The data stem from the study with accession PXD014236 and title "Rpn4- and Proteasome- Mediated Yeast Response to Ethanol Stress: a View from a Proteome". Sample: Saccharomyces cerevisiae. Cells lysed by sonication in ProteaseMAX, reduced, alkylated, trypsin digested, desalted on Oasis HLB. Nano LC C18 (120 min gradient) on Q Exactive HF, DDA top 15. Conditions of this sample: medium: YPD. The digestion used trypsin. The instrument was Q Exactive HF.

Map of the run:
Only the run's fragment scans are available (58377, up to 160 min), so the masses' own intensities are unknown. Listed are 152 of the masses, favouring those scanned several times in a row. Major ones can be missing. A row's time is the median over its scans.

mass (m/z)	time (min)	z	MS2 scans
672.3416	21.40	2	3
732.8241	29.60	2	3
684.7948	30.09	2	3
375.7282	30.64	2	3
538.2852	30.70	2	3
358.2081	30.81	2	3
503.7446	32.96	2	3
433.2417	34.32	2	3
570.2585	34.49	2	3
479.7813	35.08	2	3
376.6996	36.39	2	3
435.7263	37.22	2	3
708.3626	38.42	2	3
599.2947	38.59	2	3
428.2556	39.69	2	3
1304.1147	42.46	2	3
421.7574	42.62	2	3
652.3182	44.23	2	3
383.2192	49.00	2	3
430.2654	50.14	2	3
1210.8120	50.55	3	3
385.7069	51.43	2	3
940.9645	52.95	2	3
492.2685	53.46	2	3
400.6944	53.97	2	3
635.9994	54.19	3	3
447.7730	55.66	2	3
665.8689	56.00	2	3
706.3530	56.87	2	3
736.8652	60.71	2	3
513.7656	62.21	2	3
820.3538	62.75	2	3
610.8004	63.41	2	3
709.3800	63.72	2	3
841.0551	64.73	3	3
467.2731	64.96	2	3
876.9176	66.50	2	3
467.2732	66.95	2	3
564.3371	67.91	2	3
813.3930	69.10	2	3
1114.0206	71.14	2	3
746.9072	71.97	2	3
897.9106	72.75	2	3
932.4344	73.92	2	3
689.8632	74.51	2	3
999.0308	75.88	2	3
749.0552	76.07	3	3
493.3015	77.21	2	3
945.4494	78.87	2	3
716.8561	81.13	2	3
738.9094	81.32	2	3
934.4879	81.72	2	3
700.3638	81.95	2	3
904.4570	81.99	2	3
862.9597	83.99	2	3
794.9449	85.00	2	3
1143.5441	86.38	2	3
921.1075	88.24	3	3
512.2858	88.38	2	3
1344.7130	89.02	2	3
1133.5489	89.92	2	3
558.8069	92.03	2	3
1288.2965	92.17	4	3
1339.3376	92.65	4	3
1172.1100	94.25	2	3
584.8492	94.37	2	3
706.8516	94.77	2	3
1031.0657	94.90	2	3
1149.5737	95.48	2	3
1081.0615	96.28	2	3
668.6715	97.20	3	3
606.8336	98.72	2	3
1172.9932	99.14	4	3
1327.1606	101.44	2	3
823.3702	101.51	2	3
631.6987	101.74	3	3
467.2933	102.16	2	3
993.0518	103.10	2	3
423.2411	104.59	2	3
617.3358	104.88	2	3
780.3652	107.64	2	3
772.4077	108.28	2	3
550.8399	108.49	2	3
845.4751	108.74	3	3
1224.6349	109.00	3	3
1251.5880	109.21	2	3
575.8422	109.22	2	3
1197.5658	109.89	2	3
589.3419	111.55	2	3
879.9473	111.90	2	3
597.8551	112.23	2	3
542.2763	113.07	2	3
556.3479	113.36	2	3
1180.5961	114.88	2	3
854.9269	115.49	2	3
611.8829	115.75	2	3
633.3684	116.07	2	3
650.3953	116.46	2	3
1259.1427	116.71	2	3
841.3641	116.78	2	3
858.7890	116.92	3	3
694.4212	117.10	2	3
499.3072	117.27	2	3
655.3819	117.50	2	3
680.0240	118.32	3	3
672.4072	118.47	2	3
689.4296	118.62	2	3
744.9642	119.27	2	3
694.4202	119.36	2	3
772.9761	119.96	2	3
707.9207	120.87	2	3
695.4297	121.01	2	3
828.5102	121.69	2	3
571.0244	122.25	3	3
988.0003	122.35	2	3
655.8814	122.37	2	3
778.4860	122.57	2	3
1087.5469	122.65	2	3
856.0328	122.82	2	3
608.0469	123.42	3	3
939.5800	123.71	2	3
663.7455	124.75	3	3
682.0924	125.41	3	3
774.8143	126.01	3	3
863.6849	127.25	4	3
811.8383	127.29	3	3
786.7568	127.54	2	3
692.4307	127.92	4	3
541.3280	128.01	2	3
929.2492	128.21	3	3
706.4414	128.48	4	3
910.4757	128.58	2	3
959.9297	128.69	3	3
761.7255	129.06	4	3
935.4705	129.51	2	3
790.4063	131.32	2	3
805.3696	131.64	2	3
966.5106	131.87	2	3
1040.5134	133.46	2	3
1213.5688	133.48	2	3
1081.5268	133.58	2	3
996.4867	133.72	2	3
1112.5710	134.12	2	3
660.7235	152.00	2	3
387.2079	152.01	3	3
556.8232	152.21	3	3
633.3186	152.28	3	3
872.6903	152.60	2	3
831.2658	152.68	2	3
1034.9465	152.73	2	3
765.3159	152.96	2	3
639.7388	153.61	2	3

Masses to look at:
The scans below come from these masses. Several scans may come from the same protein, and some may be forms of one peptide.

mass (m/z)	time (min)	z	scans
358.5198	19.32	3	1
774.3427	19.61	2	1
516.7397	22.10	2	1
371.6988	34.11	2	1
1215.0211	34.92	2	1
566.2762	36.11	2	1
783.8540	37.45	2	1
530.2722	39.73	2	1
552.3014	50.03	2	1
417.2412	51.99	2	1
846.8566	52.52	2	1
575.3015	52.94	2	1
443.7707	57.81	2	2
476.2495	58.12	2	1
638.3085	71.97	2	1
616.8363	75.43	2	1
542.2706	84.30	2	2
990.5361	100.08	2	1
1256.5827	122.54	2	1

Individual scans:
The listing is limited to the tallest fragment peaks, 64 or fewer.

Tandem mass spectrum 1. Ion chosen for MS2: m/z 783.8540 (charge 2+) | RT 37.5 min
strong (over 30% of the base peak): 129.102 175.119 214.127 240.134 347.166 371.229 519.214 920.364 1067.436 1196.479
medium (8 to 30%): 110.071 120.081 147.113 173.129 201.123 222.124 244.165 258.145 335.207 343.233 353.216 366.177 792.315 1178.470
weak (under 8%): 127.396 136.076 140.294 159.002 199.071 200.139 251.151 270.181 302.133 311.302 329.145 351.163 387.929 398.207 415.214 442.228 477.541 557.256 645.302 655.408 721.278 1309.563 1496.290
Labelled peaks:
ion	m/z
y1	175.119
y3	347.166
y5	519.214
y7	721.278
y8	792.315
y10	920.364
y11	1067.436
y12	1196.479
y13	1309.563
b2	258.145
b3	371.229
y12-H2O	1178.470
b2-H2O	240.134
b3-H2O	353.216
a3	343.233
imm F	120.081
Suggested sequence: EKIEFGAASDGDGDR
Probability correct: 99%
Source protein: Phosphoglucomutase 2 (PGM2, P37012)

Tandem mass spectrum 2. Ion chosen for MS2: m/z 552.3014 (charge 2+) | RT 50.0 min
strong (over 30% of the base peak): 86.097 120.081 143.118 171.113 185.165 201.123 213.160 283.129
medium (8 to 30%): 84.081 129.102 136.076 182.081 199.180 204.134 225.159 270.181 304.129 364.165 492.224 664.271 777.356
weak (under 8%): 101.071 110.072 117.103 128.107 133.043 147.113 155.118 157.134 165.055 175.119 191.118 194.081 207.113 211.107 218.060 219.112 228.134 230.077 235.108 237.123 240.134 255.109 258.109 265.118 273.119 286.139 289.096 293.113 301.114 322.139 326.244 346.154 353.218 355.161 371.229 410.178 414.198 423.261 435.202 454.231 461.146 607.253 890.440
Labelled peaks: none made
Suggested sequence: unknown

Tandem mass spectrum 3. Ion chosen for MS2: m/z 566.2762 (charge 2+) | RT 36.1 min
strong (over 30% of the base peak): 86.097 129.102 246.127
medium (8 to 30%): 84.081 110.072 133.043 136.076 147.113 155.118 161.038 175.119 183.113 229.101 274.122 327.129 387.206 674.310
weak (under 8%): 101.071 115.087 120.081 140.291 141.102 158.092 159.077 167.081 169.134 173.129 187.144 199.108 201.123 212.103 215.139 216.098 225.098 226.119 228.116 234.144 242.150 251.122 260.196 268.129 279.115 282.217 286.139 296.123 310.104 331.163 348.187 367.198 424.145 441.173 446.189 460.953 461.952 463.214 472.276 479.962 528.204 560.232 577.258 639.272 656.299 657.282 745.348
Labelled peaks:
ion	m/z
y1	147.113
y2	234.144
y3	348.187
y4	463.214
y5	577.258
y6	674.310
y7	745.348
b2	274.122
b3	387.206
y1-H2O	129.102
y3-NH3	331.163
y4-NH3	446.189
y5-NH3	560.232
y6-H2O	656.299
y6-NH3	657.282
a1	133.043
a2	246.127
int(PN)	212.103
int(PND)	327.129
int(PNDN)	441.173
int(PNDNS)	528.204
imm K-NH3	84.081
imm L/I	86.097
Suggested sequence: C(cam)LLAPNDNSK
Probability correct: 99%
Source protein: Protein-lysine N-methyltransferase EFM5 (EFM5, P53200)

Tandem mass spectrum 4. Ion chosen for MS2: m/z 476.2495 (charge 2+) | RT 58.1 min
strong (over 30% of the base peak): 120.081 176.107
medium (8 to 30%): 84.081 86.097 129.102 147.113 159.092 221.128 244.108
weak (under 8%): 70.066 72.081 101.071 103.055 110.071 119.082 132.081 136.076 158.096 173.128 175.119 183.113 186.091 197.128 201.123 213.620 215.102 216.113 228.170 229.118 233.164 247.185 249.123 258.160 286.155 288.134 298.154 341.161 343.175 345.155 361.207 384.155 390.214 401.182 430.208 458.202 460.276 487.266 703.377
Labelled peaks:
ion	m/z
y1	147.113
y3	361.207
y4	460.276
y6	703.377
b2	249.123
y1-H2O	129.102
y2-H2O	228.170
b3-H2O	288.134
a2	221.128
int(VD)	215.102
int(GW-CO)	216.113
int(GW)	244.108
int(WV-CO)	258.160
int(WV)	286.155
int(GWV)	343.175
int(TGW)	345.155
int(WVD)	401.182
int(GWVD)	458.202
imm V	72.081
imm K-NH3	84.081
imm F	120.081
imm W	159.092
Suggested sequence: FTGWVDVK
Probability correct: 55%
Source protein: Phosphoglycerate mutase 1 (GPM1, P00950), if the peptide is right

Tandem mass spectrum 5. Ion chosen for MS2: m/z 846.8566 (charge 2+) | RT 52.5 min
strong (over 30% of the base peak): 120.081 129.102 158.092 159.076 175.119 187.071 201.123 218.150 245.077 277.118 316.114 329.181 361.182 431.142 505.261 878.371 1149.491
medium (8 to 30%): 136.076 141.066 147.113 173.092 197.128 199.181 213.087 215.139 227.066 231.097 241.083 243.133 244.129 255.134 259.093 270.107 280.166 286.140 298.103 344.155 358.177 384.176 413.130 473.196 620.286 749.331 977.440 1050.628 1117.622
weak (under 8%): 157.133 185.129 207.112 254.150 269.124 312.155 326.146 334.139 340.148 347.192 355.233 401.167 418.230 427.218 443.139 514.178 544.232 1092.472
Labelled peaks:
ion	m/z
y1	147.113
y2	218.150
y3	347.192
y4	418.230
y5	505.261
y6	620.286
y7	749.331
y8	878.371
y9	977.440
y10	1092.472
y11	1149.491
b2	187.071
b3	316.114
b4	431.142
y1-H2O	129.102
y2-NH3	201.123
y3-H2O	329.181
b3-H2O	298.103
b4-H2O	413.130
a2	159.076
int(ED-H2O)	227.066
int(EE-CO)	231.097
int(EE-H2O)	241.083
int(ED)	245.077
int(EE)	259.093
int(DLG)	286.140
int(DLGD)	401.167
Suggested sequence: DAEDLGDVEEDSAEAK
Probability correct: 99%
Source protein: Histone deacetylase RPD3 (RPD3, P32561)

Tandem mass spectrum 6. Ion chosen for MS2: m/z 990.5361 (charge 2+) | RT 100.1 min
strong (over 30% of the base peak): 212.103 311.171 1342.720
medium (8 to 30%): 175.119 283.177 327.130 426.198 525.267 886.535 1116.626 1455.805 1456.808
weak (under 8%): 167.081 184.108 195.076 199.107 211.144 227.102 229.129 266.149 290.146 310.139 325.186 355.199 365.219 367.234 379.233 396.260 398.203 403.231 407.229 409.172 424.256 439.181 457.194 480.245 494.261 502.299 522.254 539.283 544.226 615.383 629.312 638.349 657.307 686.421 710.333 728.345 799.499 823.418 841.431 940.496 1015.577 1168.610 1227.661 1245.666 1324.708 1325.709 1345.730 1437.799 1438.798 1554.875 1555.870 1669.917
Labelled peaks:
ion	m/z
y1	175.119
y2	290.146
y3	403.231
y4	502.299
y5	615.383
y6	686.421
y7	799.499
y8	886.535
y9	1015.577
y10	1116.626
y11	1245.666
y12	1342.720
y13	1455.805
y14	1554.875
b4	426.198
b5	525.267
b6	638.349
y11-H2O	1227.661
y12-H2O	1324.708
y13-H2O	1437.799
b4-NH3	409.172
a4	398.203
int(PN-CO)	184.108
int(PE-CO)	199.107
int(LP)	211.144
int(PN)	212.103
int(PE)	227.102
int(PNV)	311.171
int(DPN)	327.130
int(PNVL)	424.256
int(PETE)	457.194
int(PETES)	544.226
int(PETESL)	657.307
y12-H2O isotope	1325.709
y13-H2O isotope	1438.798
y13 isotope	1456.808
y14 isotope	1555.870
Suggested sequence: VDPNVLPETESLALVIDR
Probability correct: 99%
Source protein: Phosphoglycerate mutase 1 (GPM1, P00950)

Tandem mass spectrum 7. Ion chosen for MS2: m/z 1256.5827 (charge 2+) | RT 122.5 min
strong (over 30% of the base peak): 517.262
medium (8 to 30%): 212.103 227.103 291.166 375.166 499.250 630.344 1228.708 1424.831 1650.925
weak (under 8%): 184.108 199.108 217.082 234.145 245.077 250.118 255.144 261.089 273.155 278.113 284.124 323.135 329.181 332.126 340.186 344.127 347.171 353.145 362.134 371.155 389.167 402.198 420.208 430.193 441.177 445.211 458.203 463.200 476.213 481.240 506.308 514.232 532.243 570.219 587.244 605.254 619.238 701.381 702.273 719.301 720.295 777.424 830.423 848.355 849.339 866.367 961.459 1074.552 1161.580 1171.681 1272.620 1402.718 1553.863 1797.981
Labelled peaks:
ion	m/z
y2	234.145
y3	291.166
y4	420.208
y5	517.262
y6	630.344
y7	701.381
y8	830.423
y9	961.459
y10	1074.552
y11	1161.580
y13	1402.718
b2	245.077
b5	619.238
y3-H2O	273.155
y4-H2O	402.198
y5-H2O	499.250
y12-NH3	1272.620
b6-H2O	702.273
a2	217.082
int(PN-CO)	184.108
int(EP-CO)	199.108
int(PN)	212.103
int(EP)	227.103
int(NY-CO)	250.118
int(ME)	261.089
int(NY)	278.113
int(PEG)	284.124
int(IQS)	329.181
int(MEA)	332.126
int(IPE)	340.186
int(PEGS)	371.155
int(PNY)	375.166
int(IMEA)	445.211
int(PNYT)	476.213
int(PNYTE)	605.254
int(PNYTEN)	719.301
Suggested sequence: DEPNYTENFIQSIMEAIPEGSK
Probability correct: 99%
Source protein: Phosphoglucomutase 2 (PGM2, P37012)

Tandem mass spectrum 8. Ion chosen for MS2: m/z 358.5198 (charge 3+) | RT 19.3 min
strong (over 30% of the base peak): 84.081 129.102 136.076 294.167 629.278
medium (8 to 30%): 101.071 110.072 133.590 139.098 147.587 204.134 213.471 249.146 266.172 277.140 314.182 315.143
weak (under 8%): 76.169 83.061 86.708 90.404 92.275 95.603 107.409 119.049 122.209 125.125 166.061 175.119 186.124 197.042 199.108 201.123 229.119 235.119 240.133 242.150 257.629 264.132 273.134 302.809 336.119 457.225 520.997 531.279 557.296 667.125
Labelled peaks:
ion	m/z
y2	204.134
b2	294.167
b2++	147.587
b3	457.225
b3++	229.119
b4++	257.629
b5	629.278
b5++	315.143
y1-H2O	129.102
y2-H2O	186.124
y3-H2O	314.182
b2-NH3	277.140
a2	266.172
int(LQ)	242.150
int(YGD)	336.119
imm K-NH3	84.081
imm Q	101.071
imm H	110.072
imm Y	136.076
Suggested sequence: RHYGDLQGK
Probability correct: 90%
Source protein: Phosphoglycerate mutase 1 (GPM1, P00950)

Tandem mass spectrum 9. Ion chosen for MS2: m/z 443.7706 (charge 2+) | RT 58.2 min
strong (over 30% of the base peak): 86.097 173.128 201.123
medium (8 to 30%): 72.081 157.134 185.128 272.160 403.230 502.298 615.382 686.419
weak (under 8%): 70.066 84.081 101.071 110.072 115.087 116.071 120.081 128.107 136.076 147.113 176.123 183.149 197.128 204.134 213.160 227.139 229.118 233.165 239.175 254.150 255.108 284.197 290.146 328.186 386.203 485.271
Relative to scan 6, the neutral mass is about 1093.53 Da lighter. The peaks in common include that scan's y2, y3, y4, y5 and y6.
Labelled peaks:
ion	m/z
y2	290.146
y3	403.230
y4	502.298
y5	615.382
y6	686.419
b2	201.123
b3	272.160
y3-NH3	386.203
y4-NH3	485.271
b3-H2O	254.150
a2	173.128
int(LA-CO)	157.134
int(LA)	185.128
int(LV)	213.160
int(ID)	229.118
int(ALV)	284.197
int(VID)	328.186
imm V	72.081
imm L/I	86.097
Suggested sequence: SLALVIDR
Probability correct: 99%
Source protein: Phosphoglycerate mutase 1 (GPM1, P00950)

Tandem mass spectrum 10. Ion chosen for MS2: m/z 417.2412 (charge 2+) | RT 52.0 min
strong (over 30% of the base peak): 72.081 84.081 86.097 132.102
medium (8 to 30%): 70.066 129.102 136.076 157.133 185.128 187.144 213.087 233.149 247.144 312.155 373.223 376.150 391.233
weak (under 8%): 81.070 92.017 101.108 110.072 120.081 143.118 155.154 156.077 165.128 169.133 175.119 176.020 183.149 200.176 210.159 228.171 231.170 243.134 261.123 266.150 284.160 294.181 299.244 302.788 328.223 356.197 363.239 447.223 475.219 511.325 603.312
Labelled peaks:
ion	m/z
y1	132.102
y2	231.170
b2	228.171
b3	391.233
b5	603.312
b2-H2O	210.159
b3-H2O	373.223
a1	101.108
a2	200.176
a3	363.239
int(PD)	213.087
int(YP)	261.123
int(PDV)	312.155
int(YPD)	376.150
int(VYPD)	475.219
imm P	70.066
imm V	72.081
imm K-NH3	84.081
imm L/I	86.097
imm Y	136.076
Suggested sequence: KVYPDVL
Probability correct: 85%
Source protein: Phosphoglycerate mutase 1 (GPM1, P00950)

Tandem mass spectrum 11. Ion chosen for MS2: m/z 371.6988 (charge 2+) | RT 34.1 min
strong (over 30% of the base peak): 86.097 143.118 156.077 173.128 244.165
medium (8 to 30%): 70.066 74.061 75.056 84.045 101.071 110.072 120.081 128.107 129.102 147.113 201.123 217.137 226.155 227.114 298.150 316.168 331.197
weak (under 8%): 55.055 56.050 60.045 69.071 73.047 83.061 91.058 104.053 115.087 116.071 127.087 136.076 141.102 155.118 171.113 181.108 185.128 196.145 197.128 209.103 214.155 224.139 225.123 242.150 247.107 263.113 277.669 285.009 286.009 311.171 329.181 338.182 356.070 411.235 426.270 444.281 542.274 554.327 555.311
Labelled peaks:
ion	m/z
y1	156.077
y2	227.114
y3	298.150
y4	411.235
y5	542.274
b2	201.123
y2-H2O	209.103
a1	74.061
a2	173.128
int(IA)	185.128
int(MIA)	316.168
imm L/I	86.097
imm M	104.053
imm H	110.072
Suggested sequence: TVMIAAH
Probability correct: 98%
Source protein: Phosphoglycerate mutase 1 (GPM1, P00950)

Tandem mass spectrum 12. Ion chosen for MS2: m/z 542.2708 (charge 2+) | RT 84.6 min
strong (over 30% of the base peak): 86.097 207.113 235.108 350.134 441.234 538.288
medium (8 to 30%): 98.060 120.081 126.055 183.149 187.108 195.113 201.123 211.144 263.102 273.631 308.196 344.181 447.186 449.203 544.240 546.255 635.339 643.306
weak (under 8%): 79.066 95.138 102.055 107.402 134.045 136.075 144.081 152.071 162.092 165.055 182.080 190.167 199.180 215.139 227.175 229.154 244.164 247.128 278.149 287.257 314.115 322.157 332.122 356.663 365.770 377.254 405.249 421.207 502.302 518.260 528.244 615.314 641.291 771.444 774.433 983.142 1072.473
Labelled peaks:
ion	m/z
y1	134.045
y2	247.128
y3	344.181
y4	441.234
y5	538.288
y6	635.339
b2	235.108
b3	350.134
b4	449.203
b5	546.255
b6	643.306
b3-H2O	332.122
b5-H2O	528.244
a2	207.113
a4	421.207
a5	518.260
a6	615.314
int(PI-CO)	183.149
int(PP)	195.113
int(PI)	211.144
int(FD)	263.102
int(PPI)	308.196
int(PPPI)	405.249
int(PPPPI)	502.302
imm L/I	86.097
imm F	120.081
Suggested sequence: SFDVPPPPID
Probability correct: 99%
Source protein: Phosphoglycerate mutase 1 (GPM1, P00950)

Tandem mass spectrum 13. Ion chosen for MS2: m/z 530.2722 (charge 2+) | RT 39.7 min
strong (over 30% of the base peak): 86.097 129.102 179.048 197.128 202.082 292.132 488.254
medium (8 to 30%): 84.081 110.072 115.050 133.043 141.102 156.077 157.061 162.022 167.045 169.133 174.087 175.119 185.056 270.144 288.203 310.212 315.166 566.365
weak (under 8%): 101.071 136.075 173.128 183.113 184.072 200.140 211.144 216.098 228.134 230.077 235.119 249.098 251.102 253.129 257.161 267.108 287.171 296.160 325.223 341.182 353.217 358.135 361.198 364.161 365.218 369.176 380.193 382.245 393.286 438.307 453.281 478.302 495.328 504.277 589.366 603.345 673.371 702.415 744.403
Labelled peaks:
ion	m/z
y1	175.119
y2	288.203
y4	504.277
y5	603.345
y6	702.415
b2	230.077
b3	358.135
a2	202.082
imm L/I	86.097
imm Q	101.071
Suggested sequence: NDQVVTDLR
Probability correct: 99%
Source protein: Argininosuccinate lyase (ARG4, P04076)

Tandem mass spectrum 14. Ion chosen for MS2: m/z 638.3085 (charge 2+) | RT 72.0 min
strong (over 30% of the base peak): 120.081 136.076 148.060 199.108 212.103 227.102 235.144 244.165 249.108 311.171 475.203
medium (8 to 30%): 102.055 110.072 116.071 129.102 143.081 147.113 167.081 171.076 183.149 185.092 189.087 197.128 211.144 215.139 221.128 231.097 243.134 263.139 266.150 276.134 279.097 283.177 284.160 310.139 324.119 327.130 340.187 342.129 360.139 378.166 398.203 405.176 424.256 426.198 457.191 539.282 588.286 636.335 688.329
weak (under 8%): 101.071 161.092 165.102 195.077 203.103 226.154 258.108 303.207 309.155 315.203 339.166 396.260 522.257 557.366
Labelled peaks:
ion	m/z
y1	148.060
y2	249.108
y4	475.203
y5	588.286
b2	263.139
b3	378.166
b6	688.329
y2-H2O	231.097
y3-H2O	360.139
y4-H2O	457.191
a2	235.144
int(PNV)	311.171
int(DPN)	327.130
int(LPE)	340.187
int(PNVL)	424.256
int(VDPN)	426.198
imm E	102.055
imm Y	136.076
Suggested sequence: YVDPNVLPETE
Probability correct: 99%
Source protein: Phosphoglycerate mutase 1 (GPM1, P00950)

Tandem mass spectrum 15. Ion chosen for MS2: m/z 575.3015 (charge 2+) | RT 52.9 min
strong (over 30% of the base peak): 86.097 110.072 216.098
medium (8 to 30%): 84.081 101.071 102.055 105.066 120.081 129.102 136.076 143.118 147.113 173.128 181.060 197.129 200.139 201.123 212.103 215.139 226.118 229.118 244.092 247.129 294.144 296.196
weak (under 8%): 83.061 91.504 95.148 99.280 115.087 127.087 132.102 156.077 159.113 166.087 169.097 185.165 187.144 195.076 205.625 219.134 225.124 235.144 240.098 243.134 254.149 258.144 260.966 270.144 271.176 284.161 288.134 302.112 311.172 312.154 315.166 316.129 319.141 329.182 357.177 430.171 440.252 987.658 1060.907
Labelled peaks: none made
Suggested sequence: unknown

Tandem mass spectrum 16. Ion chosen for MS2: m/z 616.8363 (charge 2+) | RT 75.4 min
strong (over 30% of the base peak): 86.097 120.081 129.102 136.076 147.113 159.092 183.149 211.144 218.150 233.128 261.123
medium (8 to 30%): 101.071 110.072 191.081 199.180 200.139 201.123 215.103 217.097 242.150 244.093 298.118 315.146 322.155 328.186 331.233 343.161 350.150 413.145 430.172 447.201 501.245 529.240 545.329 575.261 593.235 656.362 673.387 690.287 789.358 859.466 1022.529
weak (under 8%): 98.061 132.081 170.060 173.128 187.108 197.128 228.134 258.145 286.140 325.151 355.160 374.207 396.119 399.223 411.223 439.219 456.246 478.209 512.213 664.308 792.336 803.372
Labelled peaks:
ion	m/z
y1	147.113
y2	218.150
y3	331.233
y5	545.329
y6	673.387
y7	859.466
y8	1022.529
b2	211.144
b3	374.207
b6	803.372
y1-H2O	129.102
y2-H2O	200.139
y2-NH3	201.123
y6-NH3	656.362
a2	183.149
int(DV-CO)	187.108
int(DV)	215.103
int(PY-CO)	233.128
int(QD)	244.093
int(PY)	261.123
int(WQ)	315.146
int(YW-CO)	322.155
int(DVI)	328.186
int(QDV)	343.161
int(YW)	350.150
int(DVIA)	399.223
int(WQD)	430.172
int(PYW)	447.201
int(QDVI)	456.246
int(YWQ)	478.209
int(WQDV)	529.240
int(PYWQ)	575.261
int(YWQD)	593.235
int(PYWQD)	690.287
int(PYWQDV)	789.358
imm L/I	86.097
imm Q	101.071
imm Y	136.076
imm W	159.092
Suggested sequence: LPYWQDVIAK
Probability correct: 99%
Source protein: Phosphoglycerate mutase 1 (GPM1, P00950)

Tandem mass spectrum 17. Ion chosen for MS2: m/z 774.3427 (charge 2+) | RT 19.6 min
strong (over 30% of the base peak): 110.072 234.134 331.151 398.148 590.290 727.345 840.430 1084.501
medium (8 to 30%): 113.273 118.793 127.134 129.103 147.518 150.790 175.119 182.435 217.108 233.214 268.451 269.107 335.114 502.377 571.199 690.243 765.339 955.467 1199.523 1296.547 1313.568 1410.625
Labelled peaks:
ion	m/z
y1	175.119
y5	590.290
y6	727.345
y7	840.430
y8	955.467
y9	1084.501
y10	1199.523
y11	1313.568
y12	1410.625
y11-NH3	1296.547
b2-H2O	217.108
b3-H2O	331.151
b6-H2O	690.243
prec-H2O++	765.339
int(PNDED)	571.199
imm H	110.072
Suggested sequence: HPNDEDIHTANER
Probability correct: 99%
Source protein: Argininosuccinate lyase (ARG4, P04076)

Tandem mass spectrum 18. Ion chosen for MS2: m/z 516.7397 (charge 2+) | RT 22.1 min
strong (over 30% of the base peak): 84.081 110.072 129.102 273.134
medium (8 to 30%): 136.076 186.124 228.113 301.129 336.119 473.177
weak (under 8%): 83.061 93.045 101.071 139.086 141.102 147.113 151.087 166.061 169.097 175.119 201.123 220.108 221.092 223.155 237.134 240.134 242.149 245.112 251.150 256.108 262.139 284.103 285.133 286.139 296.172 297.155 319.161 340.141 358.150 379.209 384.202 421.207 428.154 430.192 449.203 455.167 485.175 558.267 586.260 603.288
Labelled peaks:
ion	m/z
y2	262.139
y3	319.161
b2	301.129
b3	358.150
b4	473.177
b5	586.260
y2-NH3	245.112
y4-NH3	430.192
b3-H2O	340.141
b4-H2O	455.167
a2	273.134
a5	558.267
int(GK)	186.124
int(YG)	221.092
int(LQ)	242.149
int(GDL)	286.139
int(YGD)	336.119
int(YGDL)	449.203
imm K-NH3	84.081
imm Q	101.071
imm H	110.072
imm Y	136.076
Suggested sequence: HYGDLQGKD
Probability correct: 99%
Source protein: Phosphoglycerate mutase 1 (GPM1, P00950)

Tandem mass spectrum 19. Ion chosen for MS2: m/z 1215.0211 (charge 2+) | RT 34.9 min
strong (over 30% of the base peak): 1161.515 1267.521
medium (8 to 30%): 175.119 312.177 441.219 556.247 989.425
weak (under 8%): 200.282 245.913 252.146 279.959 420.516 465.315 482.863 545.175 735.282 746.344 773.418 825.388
Labelled peaks: none made
Suggested sequence: none found

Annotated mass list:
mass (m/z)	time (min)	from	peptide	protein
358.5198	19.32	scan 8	RHYGDLQGK	GPM1
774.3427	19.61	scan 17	HPNDEDIHTANER	ARG4
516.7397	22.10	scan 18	HYGDLQGKD	GPM1
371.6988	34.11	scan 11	TVMIAAH	GPM1
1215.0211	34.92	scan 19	unlabelled	-
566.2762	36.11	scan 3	C(cam)LLAPNDNSK	EFM5
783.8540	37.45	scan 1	EKIEFGAASDGDGDR	PGM2
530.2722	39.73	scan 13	NDQVVTDLR	ARG4
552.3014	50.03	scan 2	unlabelled	-
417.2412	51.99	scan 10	KVYPDVL	GPM1
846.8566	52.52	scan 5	DAEDLGDVEEDSAEAK	RPD3
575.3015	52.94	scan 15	unlabelled	-
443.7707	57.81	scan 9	SLALVIDR	GPM1
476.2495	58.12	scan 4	FTGWVDVK (uncertain)	GPM1, if the peptide is right
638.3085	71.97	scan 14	YVDPNVLPETE	GPM1
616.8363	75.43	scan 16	LPYWQDVIAK	GPM1
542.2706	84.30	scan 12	SFDVPPPPID	GPM1
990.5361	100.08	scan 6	VDPNVLPETESLALVIDR	GPM1
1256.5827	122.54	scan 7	DEPNYTENFIQSIMEAIPEGSK	PGM2

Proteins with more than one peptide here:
- Scans 1 and 7: 2 peptides of Phosphoglucomutase 2 (PGM2, P37012). These scans cover residues 32-53 and 281-295 of its 569 residues.
- Scans 6, 8, 9, 10, 11, 12, 14, 16 and 18: 9 peptides of Phosphoglycerate mutase 1 (GPM1, P00950). These scans cover residues 47-53, 88-97, 116-125, 140-158, 160-169 and 176-182 of its 247 residues. Scan 4 may belong here too.
- Scans 13 and 17: 2 peptides of Argininosuccinate lyase (ARG4, P04076). These scans cover residues 82-94 and 115-123 of its 463 residues.